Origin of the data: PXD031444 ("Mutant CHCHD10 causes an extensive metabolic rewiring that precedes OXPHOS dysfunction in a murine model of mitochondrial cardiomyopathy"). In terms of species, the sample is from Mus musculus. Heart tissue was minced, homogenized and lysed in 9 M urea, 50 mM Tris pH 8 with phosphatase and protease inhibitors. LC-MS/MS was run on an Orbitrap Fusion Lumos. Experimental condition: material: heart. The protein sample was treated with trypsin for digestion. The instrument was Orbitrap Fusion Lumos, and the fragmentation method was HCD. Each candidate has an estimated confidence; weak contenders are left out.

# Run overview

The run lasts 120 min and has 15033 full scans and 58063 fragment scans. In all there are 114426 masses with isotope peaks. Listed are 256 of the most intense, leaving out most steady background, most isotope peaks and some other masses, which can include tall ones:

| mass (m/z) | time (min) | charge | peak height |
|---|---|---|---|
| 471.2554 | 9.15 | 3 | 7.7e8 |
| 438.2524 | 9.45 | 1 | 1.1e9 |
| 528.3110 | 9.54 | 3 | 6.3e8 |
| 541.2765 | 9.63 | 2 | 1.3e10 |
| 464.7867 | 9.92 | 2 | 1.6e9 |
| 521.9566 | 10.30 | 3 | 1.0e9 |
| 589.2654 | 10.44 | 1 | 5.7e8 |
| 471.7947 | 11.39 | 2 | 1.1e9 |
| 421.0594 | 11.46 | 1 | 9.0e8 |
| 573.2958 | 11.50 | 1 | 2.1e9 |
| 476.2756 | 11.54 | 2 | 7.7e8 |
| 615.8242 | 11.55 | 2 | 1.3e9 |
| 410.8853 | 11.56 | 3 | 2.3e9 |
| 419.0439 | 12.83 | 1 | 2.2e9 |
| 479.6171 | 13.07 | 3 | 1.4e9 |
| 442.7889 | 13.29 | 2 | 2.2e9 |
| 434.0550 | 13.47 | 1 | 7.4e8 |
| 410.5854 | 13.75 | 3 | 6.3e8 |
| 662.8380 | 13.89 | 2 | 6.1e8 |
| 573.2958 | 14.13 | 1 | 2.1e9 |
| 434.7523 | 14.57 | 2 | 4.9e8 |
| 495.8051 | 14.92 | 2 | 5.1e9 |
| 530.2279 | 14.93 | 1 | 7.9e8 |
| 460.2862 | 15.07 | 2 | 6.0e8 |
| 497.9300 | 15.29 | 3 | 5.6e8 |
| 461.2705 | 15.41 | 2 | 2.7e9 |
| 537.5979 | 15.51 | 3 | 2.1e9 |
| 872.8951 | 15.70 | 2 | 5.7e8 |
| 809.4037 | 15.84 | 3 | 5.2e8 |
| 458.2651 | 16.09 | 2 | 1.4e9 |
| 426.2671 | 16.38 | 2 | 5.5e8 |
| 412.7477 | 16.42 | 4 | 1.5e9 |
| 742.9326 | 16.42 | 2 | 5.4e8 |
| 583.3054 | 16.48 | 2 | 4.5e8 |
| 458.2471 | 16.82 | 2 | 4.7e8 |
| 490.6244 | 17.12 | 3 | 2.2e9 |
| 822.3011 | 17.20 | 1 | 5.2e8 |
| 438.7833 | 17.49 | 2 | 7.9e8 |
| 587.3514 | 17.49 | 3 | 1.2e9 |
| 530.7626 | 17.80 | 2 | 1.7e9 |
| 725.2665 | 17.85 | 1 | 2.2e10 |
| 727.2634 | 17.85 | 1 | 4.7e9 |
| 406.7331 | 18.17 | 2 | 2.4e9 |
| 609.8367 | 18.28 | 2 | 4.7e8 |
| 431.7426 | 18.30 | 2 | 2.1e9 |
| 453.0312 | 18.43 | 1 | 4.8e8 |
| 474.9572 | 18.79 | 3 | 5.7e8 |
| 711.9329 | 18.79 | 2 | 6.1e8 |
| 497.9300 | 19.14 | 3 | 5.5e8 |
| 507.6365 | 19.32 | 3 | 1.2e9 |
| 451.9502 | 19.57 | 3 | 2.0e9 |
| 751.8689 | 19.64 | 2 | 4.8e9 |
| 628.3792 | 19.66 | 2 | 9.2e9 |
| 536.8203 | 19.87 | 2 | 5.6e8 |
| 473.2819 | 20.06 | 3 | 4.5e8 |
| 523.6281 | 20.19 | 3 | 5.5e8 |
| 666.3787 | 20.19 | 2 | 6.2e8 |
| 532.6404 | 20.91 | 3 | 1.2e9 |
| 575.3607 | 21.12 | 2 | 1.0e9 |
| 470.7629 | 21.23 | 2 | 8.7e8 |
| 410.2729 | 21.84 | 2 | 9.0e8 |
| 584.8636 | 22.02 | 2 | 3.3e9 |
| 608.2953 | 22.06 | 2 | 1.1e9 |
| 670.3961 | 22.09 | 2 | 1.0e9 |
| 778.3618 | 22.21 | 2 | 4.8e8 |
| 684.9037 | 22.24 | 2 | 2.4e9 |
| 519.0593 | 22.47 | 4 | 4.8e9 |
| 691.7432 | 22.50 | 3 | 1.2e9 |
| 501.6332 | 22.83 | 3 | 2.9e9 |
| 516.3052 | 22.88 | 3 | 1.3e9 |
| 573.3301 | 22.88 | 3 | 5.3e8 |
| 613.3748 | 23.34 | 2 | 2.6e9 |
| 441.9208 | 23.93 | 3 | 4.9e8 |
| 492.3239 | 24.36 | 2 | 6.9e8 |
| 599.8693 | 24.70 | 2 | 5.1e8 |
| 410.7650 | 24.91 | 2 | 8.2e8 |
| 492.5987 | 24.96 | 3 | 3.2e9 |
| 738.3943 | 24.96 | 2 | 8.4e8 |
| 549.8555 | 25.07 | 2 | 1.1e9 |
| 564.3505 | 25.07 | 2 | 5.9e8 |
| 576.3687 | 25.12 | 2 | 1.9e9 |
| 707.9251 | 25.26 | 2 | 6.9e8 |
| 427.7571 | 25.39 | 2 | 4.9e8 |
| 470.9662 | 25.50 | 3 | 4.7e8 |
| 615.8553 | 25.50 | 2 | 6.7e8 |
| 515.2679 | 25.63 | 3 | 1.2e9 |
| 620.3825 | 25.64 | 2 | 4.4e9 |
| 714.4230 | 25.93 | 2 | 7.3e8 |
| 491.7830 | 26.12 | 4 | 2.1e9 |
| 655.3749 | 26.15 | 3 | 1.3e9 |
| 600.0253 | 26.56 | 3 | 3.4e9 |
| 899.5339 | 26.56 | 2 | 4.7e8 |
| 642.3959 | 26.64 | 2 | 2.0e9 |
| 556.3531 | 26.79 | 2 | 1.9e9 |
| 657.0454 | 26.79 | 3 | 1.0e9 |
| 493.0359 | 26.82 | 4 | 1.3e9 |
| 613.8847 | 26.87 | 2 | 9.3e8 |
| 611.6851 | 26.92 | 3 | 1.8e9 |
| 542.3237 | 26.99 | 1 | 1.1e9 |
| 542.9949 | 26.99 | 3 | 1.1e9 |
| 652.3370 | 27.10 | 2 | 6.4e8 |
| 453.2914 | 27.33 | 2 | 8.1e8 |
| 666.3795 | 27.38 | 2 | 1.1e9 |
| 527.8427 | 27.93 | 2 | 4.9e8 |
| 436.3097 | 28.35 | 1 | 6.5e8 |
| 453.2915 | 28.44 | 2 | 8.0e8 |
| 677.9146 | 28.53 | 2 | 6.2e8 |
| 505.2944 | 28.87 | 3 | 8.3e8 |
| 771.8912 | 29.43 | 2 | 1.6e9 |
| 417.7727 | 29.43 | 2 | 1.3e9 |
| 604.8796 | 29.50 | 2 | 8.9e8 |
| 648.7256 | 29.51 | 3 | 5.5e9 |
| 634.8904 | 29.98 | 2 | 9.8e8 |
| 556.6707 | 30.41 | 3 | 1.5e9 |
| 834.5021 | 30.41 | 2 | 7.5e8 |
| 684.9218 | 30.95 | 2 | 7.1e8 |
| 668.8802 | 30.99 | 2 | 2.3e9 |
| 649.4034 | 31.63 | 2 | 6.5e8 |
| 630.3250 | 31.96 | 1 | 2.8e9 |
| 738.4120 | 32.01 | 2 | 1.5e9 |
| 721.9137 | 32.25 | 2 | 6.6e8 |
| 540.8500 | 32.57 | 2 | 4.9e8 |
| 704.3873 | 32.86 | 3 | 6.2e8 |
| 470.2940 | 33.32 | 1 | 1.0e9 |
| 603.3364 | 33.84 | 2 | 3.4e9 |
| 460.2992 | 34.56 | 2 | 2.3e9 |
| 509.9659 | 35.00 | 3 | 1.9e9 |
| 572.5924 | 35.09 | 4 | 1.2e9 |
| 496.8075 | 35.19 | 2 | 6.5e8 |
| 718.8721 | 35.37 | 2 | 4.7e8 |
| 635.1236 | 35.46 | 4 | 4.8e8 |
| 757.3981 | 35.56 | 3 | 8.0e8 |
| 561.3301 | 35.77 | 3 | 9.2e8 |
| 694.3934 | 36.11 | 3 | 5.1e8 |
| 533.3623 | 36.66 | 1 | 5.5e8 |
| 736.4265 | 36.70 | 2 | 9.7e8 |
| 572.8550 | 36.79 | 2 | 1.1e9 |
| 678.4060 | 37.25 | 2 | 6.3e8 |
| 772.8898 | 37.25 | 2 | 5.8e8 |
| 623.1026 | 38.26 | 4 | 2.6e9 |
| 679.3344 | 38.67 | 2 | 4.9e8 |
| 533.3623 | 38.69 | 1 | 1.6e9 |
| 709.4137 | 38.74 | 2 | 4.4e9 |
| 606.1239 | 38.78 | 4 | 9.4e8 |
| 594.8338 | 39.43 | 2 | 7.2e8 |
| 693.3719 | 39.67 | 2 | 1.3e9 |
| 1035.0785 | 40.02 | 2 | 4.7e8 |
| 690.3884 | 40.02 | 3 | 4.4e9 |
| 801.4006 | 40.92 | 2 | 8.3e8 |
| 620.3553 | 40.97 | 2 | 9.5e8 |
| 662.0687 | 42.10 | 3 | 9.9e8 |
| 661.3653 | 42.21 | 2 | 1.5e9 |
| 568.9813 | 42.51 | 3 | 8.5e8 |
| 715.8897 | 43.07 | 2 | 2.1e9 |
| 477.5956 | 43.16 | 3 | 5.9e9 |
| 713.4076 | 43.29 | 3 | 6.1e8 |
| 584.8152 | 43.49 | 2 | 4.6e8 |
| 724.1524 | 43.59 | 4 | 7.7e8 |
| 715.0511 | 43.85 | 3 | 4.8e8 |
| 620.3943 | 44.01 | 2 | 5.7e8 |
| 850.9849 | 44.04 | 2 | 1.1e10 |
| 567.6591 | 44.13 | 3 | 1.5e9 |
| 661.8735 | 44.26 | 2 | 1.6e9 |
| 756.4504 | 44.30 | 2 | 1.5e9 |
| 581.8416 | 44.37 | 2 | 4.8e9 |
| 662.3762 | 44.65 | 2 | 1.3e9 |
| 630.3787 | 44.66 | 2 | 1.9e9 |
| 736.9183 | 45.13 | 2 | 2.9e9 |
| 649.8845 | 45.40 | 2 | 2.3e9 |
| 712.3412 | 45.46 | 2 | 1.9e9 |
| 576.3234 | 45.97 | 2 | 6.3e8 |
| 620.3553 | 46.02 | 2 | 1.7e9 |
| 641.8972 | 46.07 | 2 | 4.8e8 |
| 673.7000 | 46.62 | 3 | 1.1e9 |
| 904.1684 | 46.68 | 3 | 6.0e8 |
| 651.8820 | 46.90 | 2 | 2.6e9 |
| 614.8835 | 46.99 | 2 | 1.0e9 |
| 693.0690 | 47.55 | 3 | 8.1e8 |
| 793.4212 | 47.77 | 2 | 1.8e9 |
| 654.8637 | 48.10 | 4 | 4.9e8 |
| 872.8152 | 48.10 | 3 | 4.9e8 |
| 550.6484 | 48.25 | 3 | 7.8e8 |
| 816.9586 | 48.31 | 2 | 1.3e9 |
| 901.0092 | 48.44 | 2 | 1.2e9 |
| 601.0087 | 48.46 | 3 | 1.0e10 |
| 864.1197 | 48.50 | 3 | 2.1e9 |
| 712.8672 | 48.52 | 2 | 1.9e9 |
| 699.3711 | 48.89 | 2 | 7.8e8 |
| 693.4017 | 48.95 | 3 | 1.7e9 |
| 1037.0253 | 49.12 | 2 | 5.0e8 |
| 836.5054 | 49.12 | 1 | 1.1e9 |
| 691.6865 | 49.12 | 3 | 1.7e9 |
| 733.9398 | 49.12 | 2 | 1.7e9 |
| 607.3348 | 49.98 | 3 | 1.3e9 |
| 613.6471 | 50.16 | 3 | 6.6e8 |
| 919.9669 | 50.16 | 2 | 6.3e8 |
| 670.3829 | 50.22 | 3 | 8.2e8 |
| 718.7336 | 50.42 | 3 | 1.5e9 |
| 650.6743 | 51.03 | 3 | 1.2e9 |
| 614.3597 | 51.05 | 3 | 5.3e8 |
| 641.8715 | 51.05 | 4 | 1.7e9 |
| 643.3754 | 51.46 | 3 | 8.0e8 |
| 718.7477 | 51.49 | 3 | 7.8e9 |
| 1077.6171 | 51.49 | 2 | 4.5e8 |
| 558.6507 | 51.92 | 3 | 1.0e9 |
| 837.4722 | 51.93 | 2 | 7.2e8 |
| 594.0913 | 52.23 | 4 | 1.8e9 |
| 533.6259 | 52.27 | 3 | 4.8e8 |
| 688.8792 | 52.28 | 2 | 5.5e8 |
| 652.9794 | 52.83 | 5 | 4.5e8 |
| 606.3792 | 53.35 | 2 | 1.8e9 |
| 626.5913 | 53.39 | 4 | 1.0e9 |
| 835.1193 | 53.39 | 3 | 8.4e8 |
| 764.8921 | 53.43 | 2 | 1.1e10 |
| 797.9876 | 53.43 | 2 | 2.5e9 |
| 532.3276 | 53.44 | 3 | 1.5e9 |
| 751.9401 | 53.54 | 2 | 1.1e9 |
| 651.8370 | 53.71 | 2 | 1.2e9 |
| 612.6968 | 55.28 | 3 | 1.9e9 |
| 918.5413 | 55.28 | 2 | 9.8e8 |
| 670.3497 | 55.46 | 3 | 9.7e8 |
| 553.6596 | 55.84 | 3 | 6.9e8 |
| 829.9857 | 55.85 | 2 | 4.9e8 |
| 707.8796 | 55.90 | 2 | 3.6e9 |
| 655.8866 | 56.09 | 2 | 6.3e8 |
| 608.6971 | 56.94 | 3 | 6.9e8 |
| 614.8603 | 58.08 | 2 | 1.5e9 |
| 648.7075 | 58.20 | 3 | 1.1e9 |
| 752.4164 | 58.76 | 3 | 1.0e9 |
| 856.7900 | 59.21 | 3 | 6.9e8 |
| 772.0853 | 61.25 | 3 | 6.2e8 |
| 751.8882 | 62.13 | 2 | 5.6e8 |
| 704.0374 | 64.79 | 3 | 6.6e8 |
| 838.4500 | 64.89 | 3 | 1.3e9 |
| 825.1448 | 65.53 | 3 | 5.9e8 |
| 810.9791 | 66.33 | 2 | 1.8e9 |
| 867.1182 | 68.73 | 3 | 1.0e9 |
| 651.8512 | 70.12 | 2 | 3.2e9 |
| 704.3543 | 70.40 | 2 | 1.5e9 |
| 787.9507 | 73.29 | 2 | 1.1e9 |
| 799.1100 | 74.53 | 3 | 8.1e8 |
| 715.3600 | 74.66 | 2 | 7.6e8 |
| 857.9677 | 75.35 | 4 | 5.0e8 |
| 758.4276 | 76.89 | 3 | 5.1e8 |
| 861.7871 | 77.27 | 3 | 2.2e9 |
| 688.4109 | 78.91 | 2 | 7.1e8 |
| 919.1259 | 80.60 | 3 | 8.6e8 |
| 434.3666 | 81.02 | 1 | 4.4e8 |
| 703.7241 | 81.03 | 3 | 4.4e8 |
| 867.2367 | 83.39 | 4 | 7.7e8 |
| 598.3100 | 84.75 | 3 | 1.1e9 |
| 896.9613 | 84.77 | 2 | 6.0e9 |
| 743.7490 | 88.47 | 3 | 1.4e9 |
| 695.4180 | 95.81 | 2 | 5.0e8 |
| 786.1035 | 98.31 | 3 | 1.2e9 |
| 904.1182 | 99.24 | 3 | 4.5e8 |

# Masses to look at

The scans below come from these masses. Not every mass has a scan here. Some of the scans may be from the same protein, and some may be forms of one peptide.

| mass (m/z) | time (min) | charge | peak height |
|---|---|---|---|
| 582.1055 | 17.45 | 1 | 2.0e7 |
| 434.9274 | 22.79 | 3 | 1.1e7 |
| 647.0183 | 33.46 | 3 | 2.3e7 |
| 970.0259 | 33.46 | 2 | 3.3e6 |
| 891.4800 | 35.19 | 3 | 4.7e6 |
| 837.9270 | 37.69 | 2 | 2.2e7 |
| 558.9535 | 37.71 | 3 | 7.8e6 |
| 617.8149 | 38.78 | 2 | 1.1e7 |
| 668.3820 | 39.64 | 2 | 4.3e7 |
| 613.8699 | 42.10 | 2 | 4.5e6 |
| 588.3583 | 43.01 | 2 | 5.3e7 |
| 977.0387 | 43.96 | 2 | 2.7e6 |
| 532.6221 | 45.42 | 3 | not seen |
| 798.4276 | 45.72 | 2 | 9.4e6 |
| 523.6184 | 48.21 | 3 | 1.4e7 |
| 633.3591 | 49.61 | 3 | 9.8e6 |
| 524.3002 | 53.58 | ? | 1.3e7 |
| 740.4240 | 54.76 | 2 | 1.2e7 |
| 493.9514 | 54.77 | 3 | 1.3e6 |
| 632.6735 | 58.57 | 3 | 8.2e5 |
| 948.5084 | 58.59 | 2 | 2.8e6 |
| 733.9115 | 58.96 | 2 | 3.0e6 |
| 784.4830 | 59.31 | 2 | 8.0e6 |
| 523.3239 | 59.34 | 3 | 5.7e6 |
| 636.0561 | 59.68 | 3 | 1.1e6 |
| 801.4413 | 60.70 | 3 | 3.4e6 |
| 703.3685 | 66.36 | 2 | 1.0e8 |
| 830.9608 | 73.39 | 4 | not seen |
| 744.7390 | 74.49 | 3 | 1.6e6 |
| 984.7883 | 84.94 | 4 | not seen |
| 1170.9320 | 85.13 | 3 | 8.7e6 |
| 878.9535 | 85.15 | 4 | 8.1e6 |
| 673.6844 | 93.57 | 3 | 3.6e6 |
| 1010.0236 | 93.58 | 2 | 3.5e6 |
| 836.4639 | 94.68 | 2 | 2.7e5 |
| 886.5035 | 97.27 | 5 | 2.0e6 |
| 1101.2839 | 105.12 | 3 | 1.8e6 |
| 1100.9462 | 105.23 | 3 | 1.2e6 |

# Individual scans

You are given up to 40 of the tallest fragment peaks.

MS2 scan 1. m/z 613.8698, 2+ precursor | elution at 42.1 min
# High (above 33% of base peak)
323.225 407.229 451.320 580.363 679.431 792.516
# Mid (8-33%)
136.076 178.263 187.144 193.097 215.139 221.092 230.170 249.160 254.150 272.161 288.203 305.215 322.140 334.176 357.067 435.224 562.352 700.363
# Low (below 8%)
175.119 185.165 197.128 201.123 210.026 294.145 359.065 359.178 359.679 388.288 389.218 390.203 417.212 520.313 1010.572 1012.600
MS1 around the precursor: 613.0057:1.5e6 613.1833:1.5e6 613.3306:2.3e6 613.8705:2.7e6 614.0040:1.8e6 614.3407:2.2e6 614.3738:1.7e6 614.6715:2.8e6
First choice: LTGYIVEK(+304.21) - doubtful or ITGYLVEK(+304.21) - doubtful or ITGYIVEK(+304.21) - doubtful
Source protein: Titin (Ttn, A2ASS6)
Fragment matches for the first candidate: {"136.076": "Y immonium", "187.144": "a2", "193.097": "internal-GY-CO", "197.128": "b2-H2O", "215.139": "b2", "221.092": "internal-GY", "254.150": "b3-H2O", "272.161": "b3", "305.215": "tag ion", "322.140": "internal-TGY", "334.176": "internal-GYI", "407.229": "a4", "417.212": "b4-H2O", "435.224": "b4", "451.320": "y1", "562.352": "y2-H2O", "580.363": "y2", "679.431": "y3", "792.516": "y4", "1012.600": "y6"}

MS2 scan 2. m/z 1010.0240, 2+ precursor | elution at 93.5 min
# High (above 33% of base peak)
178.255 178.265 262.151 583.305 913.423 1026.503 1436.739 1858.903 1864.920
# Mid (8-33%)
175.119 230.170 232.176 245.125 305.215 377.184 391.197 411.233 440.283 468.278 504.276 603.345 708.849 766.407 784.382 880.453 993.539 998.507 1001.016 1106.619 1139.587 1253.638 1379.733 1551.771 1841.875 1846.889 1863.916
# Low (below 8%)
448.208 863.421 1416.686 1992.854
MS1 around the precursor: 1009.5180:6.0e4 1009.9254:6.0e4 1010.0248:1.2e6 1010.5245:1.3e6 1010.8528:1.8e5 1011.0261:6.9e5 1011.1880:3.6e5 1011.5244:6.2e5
First choice: (+304.21)-YDGGSEIINYVLESR - confident
Source protein: Titin (Ttn, A2ASS6)
Fragment matches: {"175.119": "y1", "245.125": "y2-NH3", "262.151": "y2", "305.215": "tag ion", "377.184": "internal-NYV", "391.197": "y3", "440.283": "a1", "468.278": "b1", "504.276": "y4", "583.305": "b2", "603.345": "y5", "766.407": "y6", "784.382": "b5", "863.421": "y7-NH3", "880.453": "y7", "913.423": "b6", "993.539": "y8", "998.507": "a7", "1001.016": "parent-H2O(2+)", "1026.503": "b7", "1106.619": "y9", "1139.587": "b8", "1253.638": "b9", "1379.733": "y12", "1416.686": "b10", "1436.739": "y13", "1551.771": "y14"}

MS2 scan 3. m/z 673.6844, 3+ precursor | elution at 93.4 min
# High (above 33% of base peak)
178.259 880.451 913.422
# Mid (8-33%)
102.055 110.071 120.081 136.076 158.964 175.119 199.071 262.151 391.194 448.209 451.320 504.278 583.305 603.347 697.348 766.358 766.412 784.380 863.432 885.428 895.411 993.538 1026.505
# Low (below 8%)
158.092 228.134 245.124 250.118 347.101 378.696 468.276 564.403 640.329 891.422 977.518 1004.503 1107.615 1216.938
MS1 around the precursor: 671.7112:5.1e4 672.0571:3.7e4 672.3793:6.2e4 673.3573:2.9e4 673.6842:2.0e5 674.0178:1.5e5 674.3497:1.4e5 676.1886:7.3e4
The same neutral mass as scan 2, at another charge and at about the same time. Shared peaks include scan 2's y1, y2, y3, y4, y5, y6, y7 and y8.
First choice: (+304.21)-YDGGSEIINYVLESR - confident
Source protein: Titin (Ttn, A2ASS6)
Fragment matches: {"102.055": "E immonium", "136.076": "Y immonium", "158.092": "y1-NH3", "175.119": "y1", "228.134": "internal-IN", "245.124": "y2-NH3", "262.151": "y2", "391.194": "y3", "468.276": "b1", "504.278": "y4", "583.305": "b2", "603.347": "y5", "640.329": "b3", "697.348": "b4", "766.412": "y6", "784.380": "b5", "863.432": "y7-NH3", "880.451": "y7", "885.428": "a6", "895.411": "b6-H2O", "913.422": "b6", "993.538": "y8", "1026.505": "b7"}

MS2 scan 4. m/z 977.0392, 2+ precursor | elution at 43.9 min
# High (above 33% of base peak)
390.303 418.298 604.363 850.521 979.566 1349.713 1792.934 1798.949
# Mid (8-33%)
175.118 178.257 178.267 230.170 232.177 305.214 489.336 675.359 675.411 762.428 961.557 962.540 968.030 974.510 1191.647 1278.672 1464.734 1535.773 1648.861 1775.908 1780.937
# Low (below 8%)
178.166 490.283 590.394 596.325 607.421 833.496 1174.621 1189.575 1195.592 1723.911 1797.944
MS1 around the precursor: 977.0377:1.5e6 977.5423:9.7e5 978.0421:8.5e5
First choice: (+304.21)-IADASPDEGWK(+304.21)R - confident
Source protein: Titin (Ttn, A2ASS6)
Fragment matches: {"175.118": "y1", "305.214": "tag ion", "390.303": "a1", "418.298": "b1", "489.336": "b2", "590.394": "y2-NH3", "596.325": "y7(2+)", "604.363": "b3", "607.421": "y2", "675.359": "y9(2+)", "762.428": "b5", "833.496": "y4-NH3", "850.521": "y4", "961.557": "y5-H2O", "962.540": "y5-NH3", "968.030": "parent-H2O(2+)", "974.510": "b7", "979.566": "y5", "1174.621": "y7-NH3", "1191.647": "y7", "1278.672": "y8", "1349.713": "y9", "1464.734": "y10", "1535.773": "y11"}

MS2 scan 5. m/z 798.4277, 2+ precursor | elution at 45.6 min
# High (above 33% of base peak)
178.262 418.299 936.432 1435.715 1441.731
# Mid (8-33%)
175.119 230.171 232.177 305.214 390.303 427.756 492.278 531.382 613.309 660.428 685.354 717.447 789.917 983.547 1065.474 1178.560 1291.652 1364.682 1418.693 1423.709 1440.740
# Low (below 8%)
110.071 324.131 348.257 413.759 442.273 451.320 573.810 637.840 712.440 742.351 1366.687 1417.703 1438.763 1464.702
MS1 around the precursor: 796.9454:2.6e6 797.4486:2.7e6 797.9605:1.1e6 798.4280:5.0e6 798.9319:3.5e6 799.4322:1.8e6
First choice: (+304.21)-LIEGHEYQFR - confident
Source protein: Titin (Ttn, A2ASS6)
Fragment matches: {"110.071": "H immonium", "175.119": "y1", "305.214": "tag ion", "324.131": "internal-EGH", "390.303": "a1", "418.299": "b1", "427.756": "b5(2+)", "492.278": "b6(2+)", "531.382": "b2", "573.810": "b7(2+)", "613.309": "y4", "637.840": "b8(2+)", "660.428": "b3", "717.447": "b4", "742.351": "y5", "789.917": "parent-NH3(2+)", "936.432": "y7", "983.547": "b6", "1065.474": "y8", "1178.560": "y9"}

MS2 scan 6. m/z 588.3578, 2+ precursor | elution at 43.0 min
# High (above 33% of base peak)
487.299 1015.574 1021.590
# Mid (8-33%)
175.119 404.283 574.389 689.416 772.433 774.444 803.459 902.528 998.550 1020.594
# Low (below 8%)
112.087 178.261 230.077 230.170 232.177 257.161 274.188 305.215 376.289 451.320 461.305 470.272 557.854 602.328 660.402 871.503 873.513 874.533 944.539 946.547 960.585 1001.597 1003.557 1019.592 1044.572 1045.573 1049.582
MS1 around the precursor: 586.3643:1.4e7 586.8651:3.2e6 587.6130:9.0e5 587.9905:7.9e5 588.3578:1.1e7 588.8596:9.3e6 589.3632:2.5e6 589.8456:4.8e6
First choice: (+304.21)-VGIDNVVR - confident
Source protein: Titin (Ttn, A2ASS6)
Fragment matches: {"112.087": "R-NH3 immonium", "175.119": "y1", "230.077": "internal-DN", "257.161": "y2-NH3", "274.188": "y2", "305.215": "tag ion", "376.289": "a1", "404.283": "b1", "461.305": "b2", "470.272": "y4-NH3", "487.299": "y4", "574.389": "b3", "602.328": "y5", "689.416": "b4", "772.433": "y7", "803.459": "b5", "874.533": "a6", "902.528": "b6", "1001.597": "b7"}

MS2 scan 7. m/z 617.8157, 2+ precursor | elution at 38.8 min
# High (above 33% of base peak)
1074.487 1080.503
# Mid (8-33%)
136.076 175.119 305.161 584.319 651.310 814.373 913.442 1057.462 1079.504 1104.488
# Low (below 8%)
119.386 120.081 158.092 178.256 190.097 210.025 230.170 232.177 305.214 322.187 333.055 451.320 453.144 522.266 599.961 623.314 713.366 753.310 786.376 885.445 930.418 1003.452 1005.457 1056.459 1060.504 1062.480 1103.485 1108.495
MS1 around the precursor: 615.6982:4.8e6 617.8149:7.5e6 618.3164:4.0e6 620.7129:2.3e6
First choice: (+304.21)-GC(+57.02)EYVFR - confident
Source protein: Titin (Ttn, A2ASS6)
Fragment matches: {"120.081": "F immonium", "136.076": "Y immonium", "158.092": "y1-NH3", "175.119": "y1", "305.161": "y2-NH3", "305.214": "tag ion", "322.187": "y2", "453.144": "internal-C(+57.02)EY", "522.266": "b2", "584.319": "y4", "623.314": "a3", "651.310": "b3", "713.366": "y5", "786.376": "a4", "814.373": "b4", "885.445": "a5", "913.442": "b5", "1060.504": "b6"}

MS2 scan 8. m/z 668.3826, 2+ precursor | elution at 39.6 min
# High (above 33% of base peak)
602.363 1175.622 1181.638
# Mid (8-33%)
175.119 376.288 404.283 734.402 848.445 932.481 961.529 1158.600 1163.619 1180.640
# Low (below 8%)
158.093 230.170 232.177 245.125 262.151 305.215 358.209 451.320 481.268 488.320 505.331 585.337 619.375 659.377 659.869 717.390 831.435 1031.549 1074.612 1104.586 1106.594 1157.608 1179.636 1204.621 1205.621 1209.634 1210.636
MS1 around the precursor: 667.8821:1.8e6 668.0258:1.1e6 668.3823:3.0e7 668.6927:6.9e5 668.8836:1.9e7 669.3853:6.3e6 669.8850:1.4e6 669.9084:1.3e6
First choice: (+304.21)-VTNDNLLSR - confident
Source protein: Titin (Ttn, A2ASS6)
Fragment matches: {"158.093": "y1-NH3", "175.119": "y1", "245.125": "y2-NH3", "262.151": "y2", "305.215": "tag ion", "358.209": "y3-NH3", "376.288": "a1", "404.283": "b1", "488.320": "y4", "505.331": "b2", "585.337": "y5-NH3", "602.363": "y5", "619.375": "b3", "659.377": "parent-H2O(2+)", "659.869": "parent-NH3(2+)", "717.390": "y6", "734.402": "b4", "831.435": "y7", "848.445": "b5", "932.481": "y8", "961.529": "b6", "1074.612": "b7"}

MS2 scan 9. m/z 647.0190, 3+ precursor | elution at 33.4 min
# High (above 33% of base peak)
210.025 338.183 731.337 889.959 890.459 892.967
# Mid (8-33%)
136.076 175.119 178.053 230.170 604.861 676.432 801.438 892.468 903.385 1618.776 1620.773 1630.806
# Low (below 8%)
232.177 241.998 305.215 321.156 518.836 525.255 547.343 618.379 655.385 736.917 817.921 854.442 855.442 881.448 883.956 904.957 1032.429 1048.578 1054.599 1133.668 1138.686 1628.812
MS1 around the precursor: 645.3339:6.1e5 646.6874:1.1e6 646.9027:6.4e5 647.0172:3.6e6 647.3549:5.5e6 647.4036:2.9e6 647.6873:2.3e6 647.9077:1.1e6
First choice: (+304.21)-GLK(+304.21)EGDTYEYR - confident
Source protein: Titin (Ttn, A2ASS6)
Fragment matches: {"136.076": "Y immonium", "175.119": "y1", "305.215": "tag ion", "321.156": "y2-NH3", "338.183": "y2", "518.836": "b4(2+)", "547.343": "b5(2+)", "604.861": "b6(2+)", "655.385": "b7(2+)", "731.337": "y5", "736.917": "b8(2+)", "801.438": "b9(2+)", "903.385": "y7", "1032.429": "y8"}

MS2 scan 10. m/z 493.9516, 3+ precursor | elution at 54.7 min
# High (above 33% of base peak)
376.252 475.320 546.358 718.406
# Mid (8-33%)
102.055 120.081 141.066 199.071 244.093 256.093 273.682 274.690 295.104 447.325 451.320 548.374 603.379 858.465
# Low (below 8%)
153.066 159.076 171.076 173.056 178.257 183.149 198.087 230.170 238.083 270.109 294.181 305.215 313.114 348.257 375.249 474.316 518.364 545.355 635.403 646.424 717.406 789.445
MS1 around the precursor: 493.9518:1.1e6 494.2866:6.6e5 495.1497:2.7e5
First choice: FGISEPLTSPK(+304.21) - tentative
Source protein: Titin (Ttn, A2ASS6), if the peptide is right
Fragment matches: {"102.055": "E immonium", "120.081": "F immonium", "274.690": "y2(2+)", "305.215": "tag ion", "451.320": "y1", "548.374": "y2", "635.403": "y3"}

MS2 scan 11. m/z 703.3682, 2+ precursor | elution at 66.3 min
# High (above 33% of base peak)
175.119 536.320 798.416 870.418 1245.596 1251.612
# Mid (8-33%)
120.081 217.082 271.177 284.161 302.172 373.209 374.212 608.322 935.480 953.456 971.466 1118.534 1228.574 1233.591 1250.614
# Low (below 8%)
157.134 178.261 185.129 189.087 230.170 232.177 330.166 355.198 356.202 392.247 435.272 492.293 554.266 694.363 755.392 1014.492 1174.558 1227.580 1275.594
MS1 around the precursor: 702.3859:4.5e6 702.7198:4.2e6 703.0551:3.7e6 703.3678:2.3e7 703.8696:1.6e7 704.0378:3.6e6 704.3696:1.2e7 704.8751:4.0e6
First choice: (+304.21)-STDFDTFLR - confident
Source protein: Titin (Ttn, A2ASS6)
Fragment matches: {"120.081": "F immonium", "175.119": "y1", "189.087": "internal-TD-CO", "217.082": "internal-TD", "271.177": "y2-NH3", "392.247": "b1", "435.272": "y3", "536.320": "y4", "608.322": "b3", "694.363": "parent-H2O(2+)", "755.392": "b4", "798.416": "y6", "870.418": "b5", "953.456": "b6-H2O", "971.466": "b6", "1014.492": "y8", "1118.534": "b7"}

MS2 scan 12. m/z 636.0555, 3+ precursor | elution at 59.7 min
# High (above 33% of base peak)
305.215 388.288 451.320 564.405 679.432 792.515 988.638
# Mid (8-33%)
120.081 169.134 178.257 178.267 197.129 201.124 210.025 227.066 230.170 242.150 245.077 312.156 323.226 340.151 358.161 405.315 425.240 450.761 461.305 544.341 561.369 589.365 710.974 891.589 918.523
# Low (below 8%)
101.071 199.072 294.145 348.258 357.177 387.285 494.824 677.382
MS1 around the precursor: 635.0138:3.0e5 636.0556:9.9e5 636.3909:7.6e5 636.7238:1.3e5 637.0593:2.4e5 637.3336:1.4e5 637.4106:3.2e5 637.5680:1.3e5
First choice: EDLQK(+304.21)PVLDLK(+304.21) - confident
Source protein: Titin (Ttn, A2ASS6)
Fragment matches: {"101.071": "Q immonium", "169.134": "internal-PV-CO", "197.129": "internal-PV", "227.066": "b2-H2O", "242.150": "internal-LQ", "245.077": "b2", "305.215": "tag ion", "340.151": "b3-H2O", "357.177": "internal-DLQ", "358.161": "b3", "425.240": "internal-PVLD", "450.761": "b5-H2O(2+)", "451.320": "y1", "494.824": "y6(2+)", "561.369": "internal-QK(+304.21)", "564.405": "y2", "679.432": "y3", "710.974": "y7(2+)", "792.515": "y4", "891.589": "y5", "918.523": "b5", "988.638": "y6"}

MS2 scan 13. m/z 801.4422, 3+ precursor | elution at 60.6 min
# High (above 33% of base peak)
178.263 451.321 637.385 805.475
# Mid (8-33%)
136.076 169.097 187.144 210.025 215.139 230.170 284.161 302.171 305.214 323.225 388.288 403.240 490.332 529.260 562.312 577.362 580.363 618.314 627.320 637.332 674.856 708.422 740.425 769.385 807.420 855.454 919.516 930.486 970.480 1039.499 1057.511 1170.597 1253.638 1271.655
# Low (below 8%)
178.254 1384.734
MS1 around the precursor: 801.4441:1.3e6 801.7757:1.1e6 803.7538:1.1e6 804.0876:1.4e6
First choice: DDSGK(+304.21)YSLTLVNPAGEK(+304.21) - confident
Source protein: Titin (Ttn, A2ASS6)
Fragment matches: {"136.076": "Y immonium", "169.097": "internal-PA", "187.144": "internal-LT-CO", "215.139": "internal-LT", "284.161": "internal-SLT-H2O", "302.171": "internal-SLT", "305.214": "tag ion", "403.240": "y5(2+)", "451.321": "y1", "490.332": "internal-GK(+304.21)", "529.260": "b7(2+)", "577.362": "internal-SGK(+304.21)", "580.363": "y2", "627.320": "b9-H2O(2+)", "637.385": "y3", "708.422": "y4", "740.425": "internal-SGK(+304.21)Y", "805.475": "y5", "807.420": "b5", "919.516": "y6", "970.480": "b6", "1039.499": "b7-H2O", "1057.511": "b7", "1170.597": "b8", "1253.638": "b9-H2O", "1271.655": "b9", "1384.734": "b10"}

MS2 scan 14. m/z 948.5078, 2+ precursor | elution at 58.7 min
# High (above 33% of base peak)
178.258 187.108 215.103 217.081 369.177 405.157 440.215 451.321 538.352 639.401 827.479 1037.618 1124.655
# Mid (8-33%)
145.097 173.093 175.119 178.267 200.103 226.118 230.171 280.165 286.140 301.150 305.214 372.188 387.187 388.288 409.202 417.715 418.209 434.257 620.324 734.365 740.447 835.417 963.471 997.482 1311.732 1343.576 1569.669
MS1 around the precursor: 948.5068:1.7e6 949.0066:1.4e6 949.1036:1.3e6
First choice: DVATAQWSPLSTTSK(+304.21) - confident
Source protein: Titin (Ttn, A2ASS6)
Fragment matches: {"145.097": "internal-AT-CO", "173.093": "internal-AT", "187.108": "a2", "200.103": "internal-AQ", "215.103": "b2", "286.140": "b3", "301.150": "internal-TAQ", "305.214": "tag ion", "369.177": "b4-H2O", "372.188": "internal-ATAQ", "387.187": "b4", "440.215": "b5-H2O", "451.321": "y1", "538.352": "y2", "639.401": "y3", "740.447": "y4", "827.479": "y5", "1037.618": "y7", "1124.655": "y8"}

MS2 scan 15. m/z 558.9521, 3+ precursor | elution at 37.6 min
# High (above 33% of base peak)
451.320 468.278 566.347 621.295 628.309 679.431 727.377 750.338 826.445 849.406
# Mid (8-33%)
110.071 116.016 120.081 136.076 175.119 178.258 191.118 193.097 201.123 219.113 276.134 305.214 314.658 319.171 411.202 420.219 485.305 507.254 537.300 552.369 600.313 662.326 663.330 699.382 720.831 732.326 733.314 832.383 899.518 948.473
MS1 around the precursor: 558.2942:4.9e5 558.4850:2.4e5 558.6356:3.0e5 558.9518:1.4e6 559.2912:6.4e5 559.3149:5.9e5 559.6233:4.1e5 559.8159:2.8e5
First choice: (+304.21)-YC(+57.02)VVVENSTGSR - confident
Source protein: Titin (Ttn, A2ASS6)
Fragment matches: {"136.076": "Y immonium", "175.119": "y1", "305.214": "tag ion", "319.171": "y3", "420.219": "y4", "468.278": "b1", "507.254": "y5", "600.313": "a2", "621.295": "y6", "628.309": "b2", "699.382": "a3", "727.377": "b3", "732.326": "y7-H2O", "733.314": "y7-NH3", "750.338": "y7", "826.445": "b4", "832.383": "y8-NH3", "849.406": "y8", "948.473": "y9"}

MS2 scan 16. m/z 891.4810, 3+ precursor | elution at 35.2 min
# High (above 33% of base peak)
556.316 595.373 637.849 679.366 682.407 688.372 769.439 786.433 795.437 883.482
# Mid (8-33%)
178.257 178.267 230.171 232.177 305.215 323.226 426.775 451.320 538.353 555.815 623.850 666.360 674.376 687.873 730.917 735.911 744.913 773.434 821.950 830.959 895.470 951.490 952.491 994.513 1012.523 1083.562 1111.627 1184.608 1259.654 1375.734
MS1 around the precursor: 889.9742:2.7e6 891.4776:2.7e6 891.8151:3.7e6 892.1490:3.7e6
First choice: (+304.21)-K(+304.21)DSGDYTITAENSSGSK(+304.21) - confident
Source protein: Titin (Ttn, A2ASS6)
Fragment matches: {"305.215": "tag ion", "426.775": "b2(2+)", "451.320": "y1", "538.353": "y2", "556.316": "b5(2+)", "595.373": "y3", "637.849": "b6(2+)", "679.366": "b7-H2O(2+)", "682.407": "y4", "688.372": "b7(2+)", "735.911": "b8-H2O(2+)", "744.913": "b8(2+)", "769.439": "y5", "786.433": "b9-H2O(2+)", "795.437": "b9(2+)", "821.950": "b10-H2O(2+)", "830.959": "b10(2+)", "883.482": "y6", "895.470": "b11(2+)", "952.491": "b12(2+)", "994.513": "y7-H2O", "1012.523": "y7", "1083.562": "y8", "1111.627": "b5", "1184.608": "y9", "1375.734": "b7"}

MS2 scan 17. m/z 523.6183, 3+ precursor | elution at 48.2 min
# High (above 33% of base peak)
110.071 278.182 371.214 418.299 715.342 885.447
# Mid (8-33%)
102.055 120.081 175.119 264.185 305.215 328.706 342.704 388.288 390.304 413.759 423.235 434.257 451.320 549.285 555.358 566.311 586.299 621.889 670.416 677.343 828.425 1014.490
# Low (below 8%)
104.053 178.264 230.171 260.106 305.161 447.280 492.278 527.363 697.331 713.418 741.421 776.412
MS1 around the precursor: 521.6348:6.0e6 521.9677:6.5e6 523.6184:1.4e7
First choice: (+304.21)-LHEGIEYTFR - confident
Source protein: Titin (Ttn, A2ASS6)
Fragment matches: {"102.055": "E immonium", "110.071": "H immonium", "120.081": "F immonium", "175.119": "y1", "278.182": "b2(2+)", "305.161": "y2-NH3", "305.215": "tag ion", "342.704": "b3(2+)", "371.214": "b4(2+)", "390.304": "a1", "418.299": "b1", "423.235": "y3", "492.278": "b6(2+)", "527.363": "a2", "555.358": "b2", "586.299": "y4", "697.331": "y5-H2O", "715.342": "y5", "741.421": "b4", "828.425": "y6", "885.447": "y7", "1014.490": "y8"}

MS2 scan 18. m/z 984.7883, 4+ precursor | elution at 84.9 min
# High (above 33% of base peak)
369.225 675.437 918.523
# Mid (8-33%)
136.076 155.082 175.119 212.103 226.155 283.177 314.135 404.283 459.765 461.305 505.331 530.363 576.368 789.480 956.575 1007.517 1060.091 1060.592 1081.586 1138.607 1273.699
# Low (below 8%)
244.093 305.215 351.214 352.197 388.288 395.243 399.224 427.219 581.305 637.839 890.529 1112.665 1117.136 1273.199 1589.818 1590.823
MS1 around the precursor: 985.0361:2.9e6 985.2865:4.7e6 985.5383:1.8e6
First choice: (+304.21)-VTAVNEYGPGVPTDIPK(+304.21)PVLASDPLSEPDPPR - fairly confident
Source protein: Titin (Ttn, A2ASS6)
Fragment matches: {"136.076": "Y immonium", "155.082": "internal-GP", "175.119": "y1", "212.103": "internal-GPG", "244.093": "internal-NE", "305.215": "tag ion", "314.135": "internal-PTD", "351.214": "y3-H2O", "352.197": "y3-NH3", "369.225": "y3", "404.283": "b1", "427.219": "internal-PTDI", "505.331": "b2", "530.363": "internal-PK(+304.21)", "576.368": "b3", "581.305": "y5", "675.437": "b4", "789.480": "b5", "890.529": "a6", "918.523": "b6", "956.575": "internal-PTDIPK(+304.21)", "1007.517": "y9", "1060.091": "y17(2+)", "1060.592": "y17(2+) isotope", "1081.586": "b7", "1138.607": "b8", "1273.199": "y21(2+)", "1273.699": "y21(2+) isotope"}

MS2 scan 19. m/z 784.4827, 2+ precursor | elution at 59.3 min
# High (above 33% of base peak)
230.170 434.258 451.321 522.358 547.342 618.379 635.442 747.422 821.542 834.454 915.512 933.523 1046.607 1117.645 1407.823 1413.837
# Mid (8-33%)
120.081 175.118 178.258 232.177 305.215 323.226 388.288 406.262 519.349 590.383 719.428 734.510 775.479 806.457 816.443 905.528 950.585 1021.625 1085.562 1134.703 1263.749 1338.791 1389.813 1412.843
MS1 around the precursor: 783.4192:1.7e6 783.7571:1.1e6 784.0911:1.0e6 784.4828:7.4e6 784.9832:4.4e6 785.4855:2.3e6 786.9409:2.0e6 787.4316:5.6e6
First choice: (+304.21)-ELAESVIAK(+304.21) - confident
Source protein: Titin (Ttn, A2ASS6)
Fragment matches: {"305.215": "tag ion", "406.262": "a1", "434.258": "b1", "451.321": "y1", "519.349": "a2", "522.358": "y2", "547.342": "b2", "590.383": "a3", "618.379": "b3", "635.442": "y3", "719.428": "a4", "734.510": "y4", "747.422": "b4", "775.479": "parent-H2O(2+)", "806.457": "a5", "816.443": "b5-H2O", "821.542": "y5", "834.454": "b5", "905.528": "a6", "915.512": "b6-H2O", "933.523": "b6", "950.585": "y6", "1021.625": "y7", "1046.607": "b7", "1117.645": "b8", "1134.703": "y8"}

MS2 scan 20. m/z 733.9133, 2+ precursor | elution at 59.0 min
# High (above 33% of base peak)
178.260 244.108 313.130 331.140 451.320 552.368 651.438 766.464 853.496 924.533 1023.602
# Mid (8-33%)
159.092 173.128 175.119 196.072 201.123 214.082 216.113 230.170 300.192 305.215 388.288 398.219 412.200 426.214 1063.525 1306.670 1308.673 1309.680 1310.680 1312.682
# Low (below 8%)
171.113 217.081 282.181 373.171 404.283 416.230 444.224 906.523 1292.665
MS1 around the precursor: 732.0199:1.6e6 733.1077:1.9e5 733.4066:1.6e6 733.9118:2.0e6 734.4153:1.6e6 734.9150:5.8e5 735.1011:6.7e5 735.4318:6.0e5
First choice: GWSIVASDVTK(+304.21) - confident
Source protein: Titin (Ttn, A2ASS6)
Fragment matches: {"159.092": "W immonium", "171.113": "internal-VA", "173.128": "internal-SI-CO", "201.123": "internal-SI", "216.113": "a2", "244.108": "b2", "282.181": "internal-SIV-H2O", "300.192": "internal-SIV", "305.215": "tag ion", "313.130": "b3-H2O", "331.140": "b3", "373.171": "internal-VASD", "416.230": "a4", "426.214": "b4-H2O", "444.224": "b4", "451.320": "y1", "552.368": "y2", "651.438": "y3", "766.464": "y4", "853.496": "y5", "906.523": "y6-H2O", "924.533": "y6", "1023.602": "y7"}

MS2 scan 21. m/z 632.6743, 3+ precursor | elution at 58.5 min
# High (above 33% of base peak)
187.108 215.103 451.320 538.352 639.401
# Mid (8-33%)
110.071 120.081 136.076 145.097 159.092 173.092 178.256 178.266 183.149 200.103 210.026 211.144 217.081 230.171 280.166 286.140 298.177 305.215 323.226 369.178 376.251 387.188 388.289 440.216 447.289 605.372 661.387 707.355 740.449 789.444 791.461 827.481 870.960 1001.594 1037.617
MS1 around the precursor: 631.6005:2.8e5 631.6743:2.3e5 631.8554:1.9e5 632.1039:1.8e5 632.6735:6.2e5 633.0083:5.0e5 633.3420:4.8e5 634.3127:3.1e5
The same neutral mass as scan 14, at another charge and at about the same time. The peaks in common include that scan's b3, b4, y1, y2, y3, y4, y5 and y7.
First choice: DVATAQWSPLSTTSK(+304.21) - confident
Source protein: Titin (Ttn, A2ASS6)
Fragment matches: {"145.097": "internal-AT-CO", "159.092": "W immonium", "173.092": "internal-AT", "183.149": "internal-PL-CO", "187.108": "a2", "200.103": "internal-AQ", "211.144": "internal-PL", "215.103": "b2", "280.166": "internal-SPL-H2O", "286.140": "b3", "298.177": "internal-SPL", "305.215": "tag ion", "369.178": "b4-H2O", "387.188": "b4", "440.216": "b5-H2O", "451.320": "y1", "538.352": "y2", "639.401": "y3", "740.449": "y4", "827.481": "y5", "1037.617": "y7"}

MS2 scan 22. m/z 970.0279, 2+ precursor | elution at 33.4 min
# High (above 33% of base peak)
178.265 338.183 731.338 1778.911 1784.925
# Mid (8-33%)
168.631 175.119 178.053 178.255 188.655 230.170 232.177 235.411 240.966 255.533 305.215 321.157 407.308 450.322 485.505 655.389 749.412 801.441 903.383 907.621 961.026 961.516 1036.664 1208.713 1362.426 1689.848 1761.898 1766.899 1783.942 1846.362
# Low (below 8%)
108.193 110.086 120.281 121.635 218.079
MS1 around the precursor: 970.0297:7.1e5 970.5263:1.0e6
The same neutral mass as scan 9, in a different charge state and at about the same time. The peaks in common include that scan's b7(2+), b9(2+), y1, y2, y5 and y7.
First choice: (+304.21)-GLK(+304.21)EGDTYEYR - confident
Source protein: Titin (Ttn, A2ASS6)
Fragment matches: {"175.119": "y1", "305.215": "tag ion", "321.157": "y2-NH3", "338.183": "y2", "655.389": "b7(2+)", "731.338": "y5", "801.441": "b9(2+)", "903.383": "y7", "907.621": "b3", "961.026": "parent-H2O(2+)", "961.516": "parent-NH3(2+)", "1036.664": "b4", "1208.713": "b6"}

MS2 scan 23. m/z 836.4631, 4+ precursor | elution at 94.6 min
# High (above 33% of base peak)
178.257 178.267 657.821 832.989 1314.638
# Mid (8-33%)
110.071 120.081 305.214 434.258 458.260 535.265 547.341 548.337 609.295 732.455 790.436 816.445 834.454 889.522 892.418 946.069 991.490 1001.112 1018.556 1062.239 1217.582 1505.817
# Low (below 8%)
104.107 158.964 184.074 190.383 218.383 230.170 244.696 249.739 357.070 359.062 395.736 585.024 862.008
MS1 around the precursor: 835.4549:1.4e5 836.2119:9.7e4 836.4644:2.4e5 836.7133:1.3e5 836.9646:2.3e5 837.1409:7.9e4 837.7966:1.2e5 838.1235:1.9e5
First choice: (+304.21)-ELAESVIAK(+304.21)DILHPPEVELDVTC(+57.02)R selected as M+1 - fairly confident
Source protein: Titin (Ttn, A2ASS6)
Fragment matches: {"110.071": "H immonium", "305.214": "tag ion", "434.258": "b1", "535.265": "y4", "547.341": "b2", "548.337": "internal-K(+304.21)D", "609.295": "y10(2+)", "657.821": "y11(2+)", "732.455": "internal-IAK(+304.21)D", "816.445": "b5-H2O", "832.989": "b10(2+)", "834.454": "b5", "889.522": "b11(2+)", "892.418": "y7", "946.069": "b12(2+)", "991.490": "y8", "1217.582": "y10", "1314.638": "y11"}

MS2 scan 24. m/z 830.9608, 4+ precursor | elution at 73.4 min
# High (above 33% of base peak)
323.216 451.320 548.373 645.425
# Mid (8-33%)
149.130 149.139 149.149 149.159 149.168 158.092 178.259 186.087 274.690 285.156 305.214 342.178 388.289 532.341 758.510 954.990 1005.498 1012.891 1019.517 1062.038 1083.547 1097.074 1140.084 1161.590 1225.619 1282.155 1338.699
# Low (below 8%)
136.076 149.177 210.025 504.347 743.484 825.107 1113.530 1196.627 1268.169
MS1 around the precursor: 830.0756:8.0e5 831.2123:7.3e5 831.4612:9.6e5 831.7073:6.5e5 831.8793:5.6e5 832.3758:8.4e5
First choice: NAVGVSMPREAEGVYEAK(+304.21)EQLLPPK(+304.21) - fairly confident
Source protein: Titin (Ttn, A2ASS6)
Fragment matches: {"136.076": "Y immonium", "158.092": "a2", "186.087": "b2", "274.690": "y2(2+)", "285.156": "b3", "305.214": "tag ion", "323.216": "y3(2+)", "342.178": "b4", "451.320": "y1", "504.347": "internal-AK(+304.21)", "548.373": "y2", "645.425": "y3", "758.510": "y4", "1012.891": "y22(3+)", "1097.074": "b18(2+)", "1161.590": "b19(2+)", "1225.619": "b20(2+)", "1282.155": "b21(2+)", "1338.699": "b22(2+)"}

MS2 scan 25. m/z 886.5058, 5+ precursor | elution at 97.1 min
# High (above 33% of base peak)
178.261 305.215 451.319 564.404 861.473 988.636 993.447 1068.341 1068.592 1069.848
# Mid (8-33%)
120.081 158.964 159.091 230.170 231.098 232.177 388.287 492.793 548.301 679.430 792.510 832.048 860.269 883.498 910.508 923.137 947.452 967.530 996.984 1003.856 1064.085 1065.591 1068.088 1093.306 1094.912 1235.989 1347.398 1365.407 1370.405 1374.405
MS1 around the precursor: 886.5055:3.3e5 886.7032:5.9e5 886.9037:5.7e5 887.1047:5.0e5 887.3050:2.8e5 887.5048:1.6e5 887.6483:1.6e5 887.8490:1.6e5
Relative to scan 12, this peptide measures about 2522.35 Da heavier. The peaks in common include that scan's y1, y2, y3, y4 and y6.
First choice: (+304.21)-NEGGESDWVRTEEVVVK(+304.21)EDLQK(+304.21)PVLDLK(+304.21) - fairly confident
Source protein: Titin (Ttn, A2ASS6)
Fragment matches: {"159.091": "W immonium", "305.215": "tag ion", "451.319": "y1", "548.301": "b2", "564.404": "y2", "679.430": "y3", "792.510": "y4", "923.137": "b19(3+)", "988.636": "y6", "993.447": "b7"}

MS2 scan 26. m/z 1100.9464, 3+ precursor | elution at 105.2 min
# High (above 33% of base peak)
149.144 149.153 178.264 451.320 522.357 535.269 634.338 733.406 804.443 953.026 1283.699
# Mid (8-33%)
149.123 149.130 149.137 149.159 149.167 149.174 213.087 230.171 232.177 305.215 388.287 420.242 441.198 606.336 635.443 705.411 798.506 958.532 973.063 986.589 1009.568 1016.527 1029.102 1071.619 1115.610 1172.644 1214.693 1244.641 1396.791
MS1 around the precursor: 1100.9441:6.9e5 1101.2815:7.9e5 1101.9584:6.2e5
First choice: (+304.21)-DDVVAPDLDLK(+304.21)DLPDLC(+57.02)YLAK(+304.21) - confident
Source protein: Titin (Ttn, A2ASS6)
Fragment matches: {"213.087": "internal-PD", "305.215": "tag ion", "420.242": "b1", "441.198": "internal-PDLD", "451.320": "y1", "522.357": "y2", "535.269": "b2", "606.336": "a3", "634.338": "b3", "635.443": "y3", "705.411": "a4", "733.406": "b4", "798.506": "y4", "804.443": "b5", "953.026": "b12(2+)", "958.532": "y5", "986.589": "internal-PDLDLK(+304.21)", "1009.568": "b13(2+)", "1016.527": "b7", "1029.102": "y12(2+)", "1071.619": "y6", "1115.610": "b15(2+)", "1244.641": "b9", "1283.699": "y8", "1396.791": "y9"}

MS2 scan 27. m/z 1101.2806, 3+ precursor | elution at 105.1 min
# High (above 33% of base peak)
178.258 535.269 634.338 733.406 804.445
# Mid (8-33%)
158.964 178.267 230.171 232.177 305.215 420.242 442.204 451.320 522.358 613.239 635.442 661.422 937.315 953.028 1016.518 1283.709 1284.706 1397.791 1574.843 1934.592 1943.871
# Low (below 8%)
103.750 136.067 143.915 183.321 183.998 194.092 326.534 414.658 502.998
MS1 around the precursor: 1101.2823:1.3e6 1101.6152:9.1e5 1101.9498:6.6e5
First choice: (+304.21)-DDVVAPDLDLK(+304.21)DLPDLC(+57.02)YLAK(+304.21) selected as M+1 - confident
Source protein: Titin (Ttn, A2ASS6)
Fragment matches: {"305.215": "tag ion", "420.242": "b1", "451.320": "y1", "522.358": "y2", "535.269": "b2", "634.338": "b3", "635.442": "y3", "661.422": "internal-DLK(+304.21)", "733.406": "b4", "804.445": "b5", "953.028": "b12(2+)", "1016.518": "b7", "1283.709": "y8", "1284.706": "y17(2+)"}

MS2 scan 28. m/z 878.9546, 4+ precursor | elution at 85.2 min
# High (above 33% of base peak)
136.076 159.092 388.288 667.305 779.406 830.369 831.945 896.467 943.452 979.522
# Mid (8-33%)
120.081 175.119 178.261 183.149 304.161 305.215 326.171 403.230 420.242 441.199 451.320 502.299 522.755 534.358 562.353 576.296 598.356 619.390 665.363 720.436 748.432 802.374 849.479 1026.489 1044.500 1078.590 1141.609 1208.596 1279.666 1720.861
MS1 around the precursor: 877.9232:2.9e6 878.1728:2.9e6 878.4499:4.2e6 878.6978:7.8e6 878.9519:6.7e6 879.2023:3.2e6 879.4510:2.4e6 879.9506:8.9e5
First choice: (+304.21)-DSC(+57.02)YLTWK(+304.21)EPLDDGGSVVTNYVVER selected as M+2 - confident
Source protein: Titin (Ttn, A2ASS6)
Fragment matches: {"136.076": "Y immonium", "159.092": "W immonium", "175.119": "y1", "304.161": "y2", "305.215": "tag ion", "326.171": "internal-PLD", "403.230": "y3", "420.242": "b1", "441.199": "internal-PLDD", "502.299": "y4", "534.358": "internal-K(+304.21)E-CO", "562.353": "internal-K(+304.21)E", "619.390": "internal-WK(+304.21)", "665.363": "y5", "667.305": "b3", "720.436": "internal-TWK(+304.21)", "748.432": "internal-WK(+304.21)E", "779.406": "y6", "802.374": "a4", "830.369": "b4", "831.945": "b8(2+)", "849.479": "internal-TWK(+304.21)E", "896.467": "b9(2+)", "943.452": "b5", "979.522": "y8", "1026.489": "b6-H2O", "1044.500": "b6", "1078.590": "y9", "1208.596": "b16-NH3(2+)", "1279.666": "y12"}

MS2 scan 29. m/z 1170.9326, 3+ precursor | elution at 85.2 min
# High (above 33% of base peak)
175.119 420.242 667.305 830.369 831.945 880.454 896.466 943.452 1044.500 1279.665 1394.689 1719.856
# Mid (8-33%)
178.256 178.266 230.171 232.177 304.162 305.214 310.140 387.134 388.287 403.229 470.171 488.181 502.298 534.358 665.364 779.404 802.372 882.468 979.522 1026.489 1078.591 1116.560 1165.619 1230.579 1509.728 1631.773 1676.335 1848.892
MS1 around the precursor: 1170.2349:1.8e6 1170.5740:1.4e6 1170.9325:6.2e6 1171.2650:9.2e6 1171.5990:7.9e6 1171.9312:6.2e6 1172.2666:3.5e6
First choice: (+304.21)-DSC(+57.02)YLTWK(+304.21)EPLDDGGSVVTNYVVER - confident
Source protein: Titin (Ttn, A2ASS6)
Fragment matches: {"175.119": "y1", "304.162": "y2", "305.214": "tag ion", "403.229": "y3", "420.242": "b1", "502.298": "y4", "665.364": "y5", "667.305": "b3", "779.404": "y6", "802.372": "a4", "830.369": "b4", "831.945": "b8(2+)", "880.454": "y7", "896.466": "b9(2+)", "943.452": "b5", "979.522": "y8", "1026.489": "b6-H2O", "1044.500": "b6", "1078.591": "y9", "1116.560": "b13(2+)", "1165.619": "y10", "1230.579": "b7", "1279.665": "y12", "1394.689": "y13", "1509.728": "y14", "1719.856": "y16", "1848.892": "y17"}

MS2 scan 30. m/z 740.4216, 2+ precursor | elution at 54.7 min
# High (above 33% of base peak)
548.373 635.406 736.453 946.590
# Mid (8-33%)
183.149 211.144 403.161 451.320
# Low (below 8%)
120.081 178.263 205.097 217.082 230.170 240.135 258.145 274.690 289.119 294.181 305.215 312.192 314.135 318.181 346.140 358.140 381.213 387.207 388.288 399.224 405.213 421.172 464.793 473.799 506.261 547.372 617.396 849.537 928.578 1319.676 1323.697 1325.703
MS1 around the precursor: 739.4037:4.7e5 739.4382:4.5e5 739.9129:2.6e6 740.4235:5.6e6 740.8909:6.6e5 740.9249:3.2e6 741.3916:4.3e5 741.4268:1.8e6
First choice: FGISEPLTSPK(+304.21) - confident
Source protein: Titin (Ttn, A2ASS6)
Fragment matches: {"120.081": "F immonium", "183.149": "internal-PL-CO", "205.097": "b2", "211.144": "internal-PL", "217.082": "internal-SE", "240.135": "internal-GIS-H2O", "258.145": "internal-GIS", "294.181": "internal-PLT-H2O", "305.215": "tag ion", "312.192": "internal-PLT", "314.135": "internal-SEP", "318.181": "b3", "387.207": "b4-H2O", "399.224": "internal-PLTS", "405.213": "b4", "451.320": "y1", "464.793": "y6-H2O(2+)", "473.799": "y6(2+)", "548.373": "y2", "617.396": "y3-H2O", "635.406": "y3", "736.453": "y4", "849.537": "y5", "928.578": "y6-H2O", "946.590": "y6"}

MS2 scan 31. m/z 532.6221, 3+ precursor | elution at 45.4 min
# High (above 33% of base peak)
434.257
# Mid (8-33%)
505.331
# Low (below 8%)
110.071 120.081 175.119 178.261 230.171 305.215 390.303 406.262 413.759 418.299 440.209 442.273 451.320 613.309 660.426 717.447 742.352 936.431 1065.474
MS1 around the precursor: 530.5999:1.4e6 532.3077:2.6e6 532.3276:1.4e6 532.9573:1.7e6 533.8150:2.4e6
The same neutral mass as scan 5, at another charge and at about the same time. Recurring here: scan 5's b1, b3, b4, y1, y4, y5, y7 and y8.
First choice: (+304.21)-LIEGHEYQFR - confident
Source protein: Titin (Ttn, A2ASS6)
Fragment matches: {"110.071": "H immonium", "120.081": "F immonium", "175.119": "y1", "305.215": "tag ion", "390.303": "a1", "418.299": "b1", "440.209": "y6(2+)", "613.309": "y4", "660.426": "b3", "717.447": "b4", "742.352": "y5", "936.431": "y7", "1065.474": "y8"}

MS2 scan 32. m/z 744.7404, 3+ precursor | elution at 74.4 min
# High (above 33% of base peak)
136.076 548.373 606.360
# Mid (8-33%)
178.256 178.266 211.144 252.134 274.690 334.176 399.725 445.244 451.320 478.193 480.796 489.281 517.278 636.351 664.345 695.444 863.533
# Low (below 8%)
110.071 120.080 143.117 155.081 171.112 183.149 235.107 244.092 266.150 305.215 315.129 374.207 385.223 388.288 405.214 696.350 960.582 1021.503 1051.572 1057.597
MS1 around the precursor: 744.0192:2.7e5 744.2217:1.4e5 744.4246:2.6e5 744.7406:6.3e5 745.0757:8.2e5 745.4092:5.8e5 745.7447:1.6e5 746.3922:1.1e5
First choice: AVYAQDPLYPPGPPAFPK(+304.21) - confident
Source protein: Titin (Ttn, A2ASS6)
Fragment matches: {"120.080": "F immonium", "136.076": "Y immonium", "143.117": "a2", "155.081": "internal-PG", "171.112": "b2", "183.149": "internal-PL-CO", "211.144": "internal-PL", "235.107": "internal-YA", "244.092": "internal-QD", "252.134": "internal-PPG", "266.150": "internal-PPA", "274.690": "y2(2+)", "305.215": "tag ion", "315.129": "internal-AQD", "334.176": "b3", "374.207": "internal-PLY", "405.214": "b4", "451.320": "y1", "478.193": "internal-YAQD", "480.796": "y6(2+)", "517.278": "internal-PPGPPA", "548.373": "y2", "606.360": "y9(2+)", "695.444": "y3", "863.533": "y5", "960.582": "y6", "1021.503": "b9"}

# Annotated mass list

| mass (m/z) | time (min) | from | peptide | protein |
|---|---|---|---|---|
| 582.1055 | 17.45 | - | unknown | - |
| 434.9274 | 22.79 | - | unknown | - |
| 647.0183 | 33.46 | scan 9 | (+304.21)-GLK(+304.21)EGDTYEYR | Ttn |
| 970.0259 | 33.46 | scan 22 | (+304.21)-GLK(+304.21)EGDTYEYR | Ttn |
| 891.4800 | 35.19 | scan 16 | (+304.21)-K(+304.21)DSGDYTITAENSSGSK(+304.21) | Ttn |
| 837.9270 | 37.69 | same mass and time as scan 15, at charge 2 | (+304.21)-YC(+57.02)VVVENSTGSR | Ttn |
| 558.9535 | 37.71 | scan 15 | (+304.21)-YC(+57.02)VVVENSTGSR | Ttn |
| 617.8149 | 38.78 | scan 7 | (+304.21)-GC(+57.02)EYVFR | Ttn |
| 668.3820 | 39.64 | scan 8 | (+304.21)-VTNDNLLSR | Ttn |
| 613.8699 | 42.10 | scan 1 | LTGYIVEK(+304.21) (I or L uncertain) | Ttn |
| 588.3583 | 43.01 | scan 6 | (+304.21)-VGIDNVVR | Ttn |
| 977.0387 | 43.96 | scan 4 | (+304.21)-IADASPDEGWK(+304.21)R | Ttn |
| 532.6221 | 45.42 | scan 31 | (+304.21)-LIEGHEYQFR | Ttn |
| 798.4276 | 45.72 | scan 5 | (+304.21)-LIEGHEYQFR | Ttn |
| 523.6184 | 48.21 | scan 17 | (+304.21)-LHEGIEYTFR | Ttn |
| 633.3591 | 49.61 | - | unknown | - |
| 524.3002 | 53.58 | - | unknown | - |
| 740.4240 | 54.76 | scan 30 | FGISEPLTSPK(+304.21) | Ttn |
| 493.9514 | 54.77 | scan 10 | FGISEPLTSPK(+304.21) (only a guess) | Ttn, if the peptide is right |
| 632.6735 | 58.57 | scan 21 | DVATAQWSPLSTTSK(+304.21) | Ttn |
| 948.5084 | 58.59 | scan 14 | DVATAQWSPLSTTSK(+304.21) | Ttn |
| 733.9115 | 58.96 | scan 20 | GWSIVASDVTK(+304.21) | Ttn |
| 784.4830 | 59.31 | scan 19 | (+304.21)-ELAESVIAK(+304.21) | Ttn |
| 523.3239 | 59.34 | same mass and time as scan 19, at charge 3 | (+304.21)-ELAESVIAK(+304.21) | Ttn |
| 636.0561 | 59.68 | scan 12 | EDLQK(+304.21)PVLDLK(+304.21) | Ttn |
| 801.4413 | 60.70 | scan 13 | DDSGK(+304.21)YSLTLVNPAGEK(+304.21) | Ttn |
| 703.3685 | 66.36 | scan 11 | (+304.21)-STDFDTFLR | Ttn |
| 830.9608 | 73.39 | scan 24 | NAVGVSMPREAEGVYEAK(+304.21)EQLLPPK(+304.21) | Ttn |
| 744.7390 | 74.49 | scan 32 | AVYAQDPLYPPGPPAFPK(+304.21) | Ttn |
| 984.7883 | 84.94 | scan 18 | (+304.21)-VTAVNEYGPGVPTDIPK(+304.21)PVLASDPLSEPDPPR | Ttn |
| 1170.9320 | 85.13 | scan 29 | (+304.21)-DSC(+57.02)YLTWK(+304.21)EPLDDGGSVVTNYVVER | Ttn |
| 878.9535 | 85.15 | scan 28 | (+304.21)-DSC(+57.02)YLTWK(+304.21)EPLDDGGSVVTNYVVER selected as M+2 | Ttn |
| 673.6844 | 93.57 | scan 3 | (+304.21)-YDGGSEIINYVLESR | Ttn |
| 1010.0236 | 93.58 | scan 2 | (+304.21)-YDGGSEIINYVLESR | Ttn |
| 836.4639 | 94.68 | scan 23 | (+304.21)-ELAESVIAK(+304.21)DILHPPEVELDVTC(+57.02)R selected as M+1 | Ttn |
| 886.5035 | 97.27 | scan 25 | (+304.21)-NEGGESDWVRTEEVVVK(+304.21)EDLQK(+304.21)PVLDLK(+304.21) | Ttn |
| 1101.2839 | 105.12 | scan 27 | (+304.21)-DDVVAPDLDLK(+304.21)DLPDLC(+57.02)YLAK(+304.21) selected as M+1 | Ttn |
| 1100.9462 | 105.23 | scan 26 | (+304.21)-DDVVAPDLDLK(+304.21)DLPDLC(+57.02)YLAK(+304.21) | Ttn |

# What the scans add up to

- Scans 1, 2, 3, 4, 5, 6, 7, 8, 9, 11, 12, 13, 14, 15, 16, 17, 18, 19, 20, 21, 22, 23, 24, 25, 26, 27, 28, 29, 30, 31 and 32: 25 peptides of Titin (Ttn, A2ASS6). These scans cover residues 18531-18545, 18555-18563, 18569-18579, 18678-18689, 19113-19137, 19139-19153, 19460-19466, 19681-19704, 19836-19846, 19968-19995, 20328-20339, 20432-20439, 20460-20476, 20561-20592, 20666-20690, 20861-20871, 21150-21166, 21241-21250, 21308-21315, 21368-21385, 21533-21541, 21764-21784 and 21929-21938 of its 35213 residues. Scan 10 may belong here too.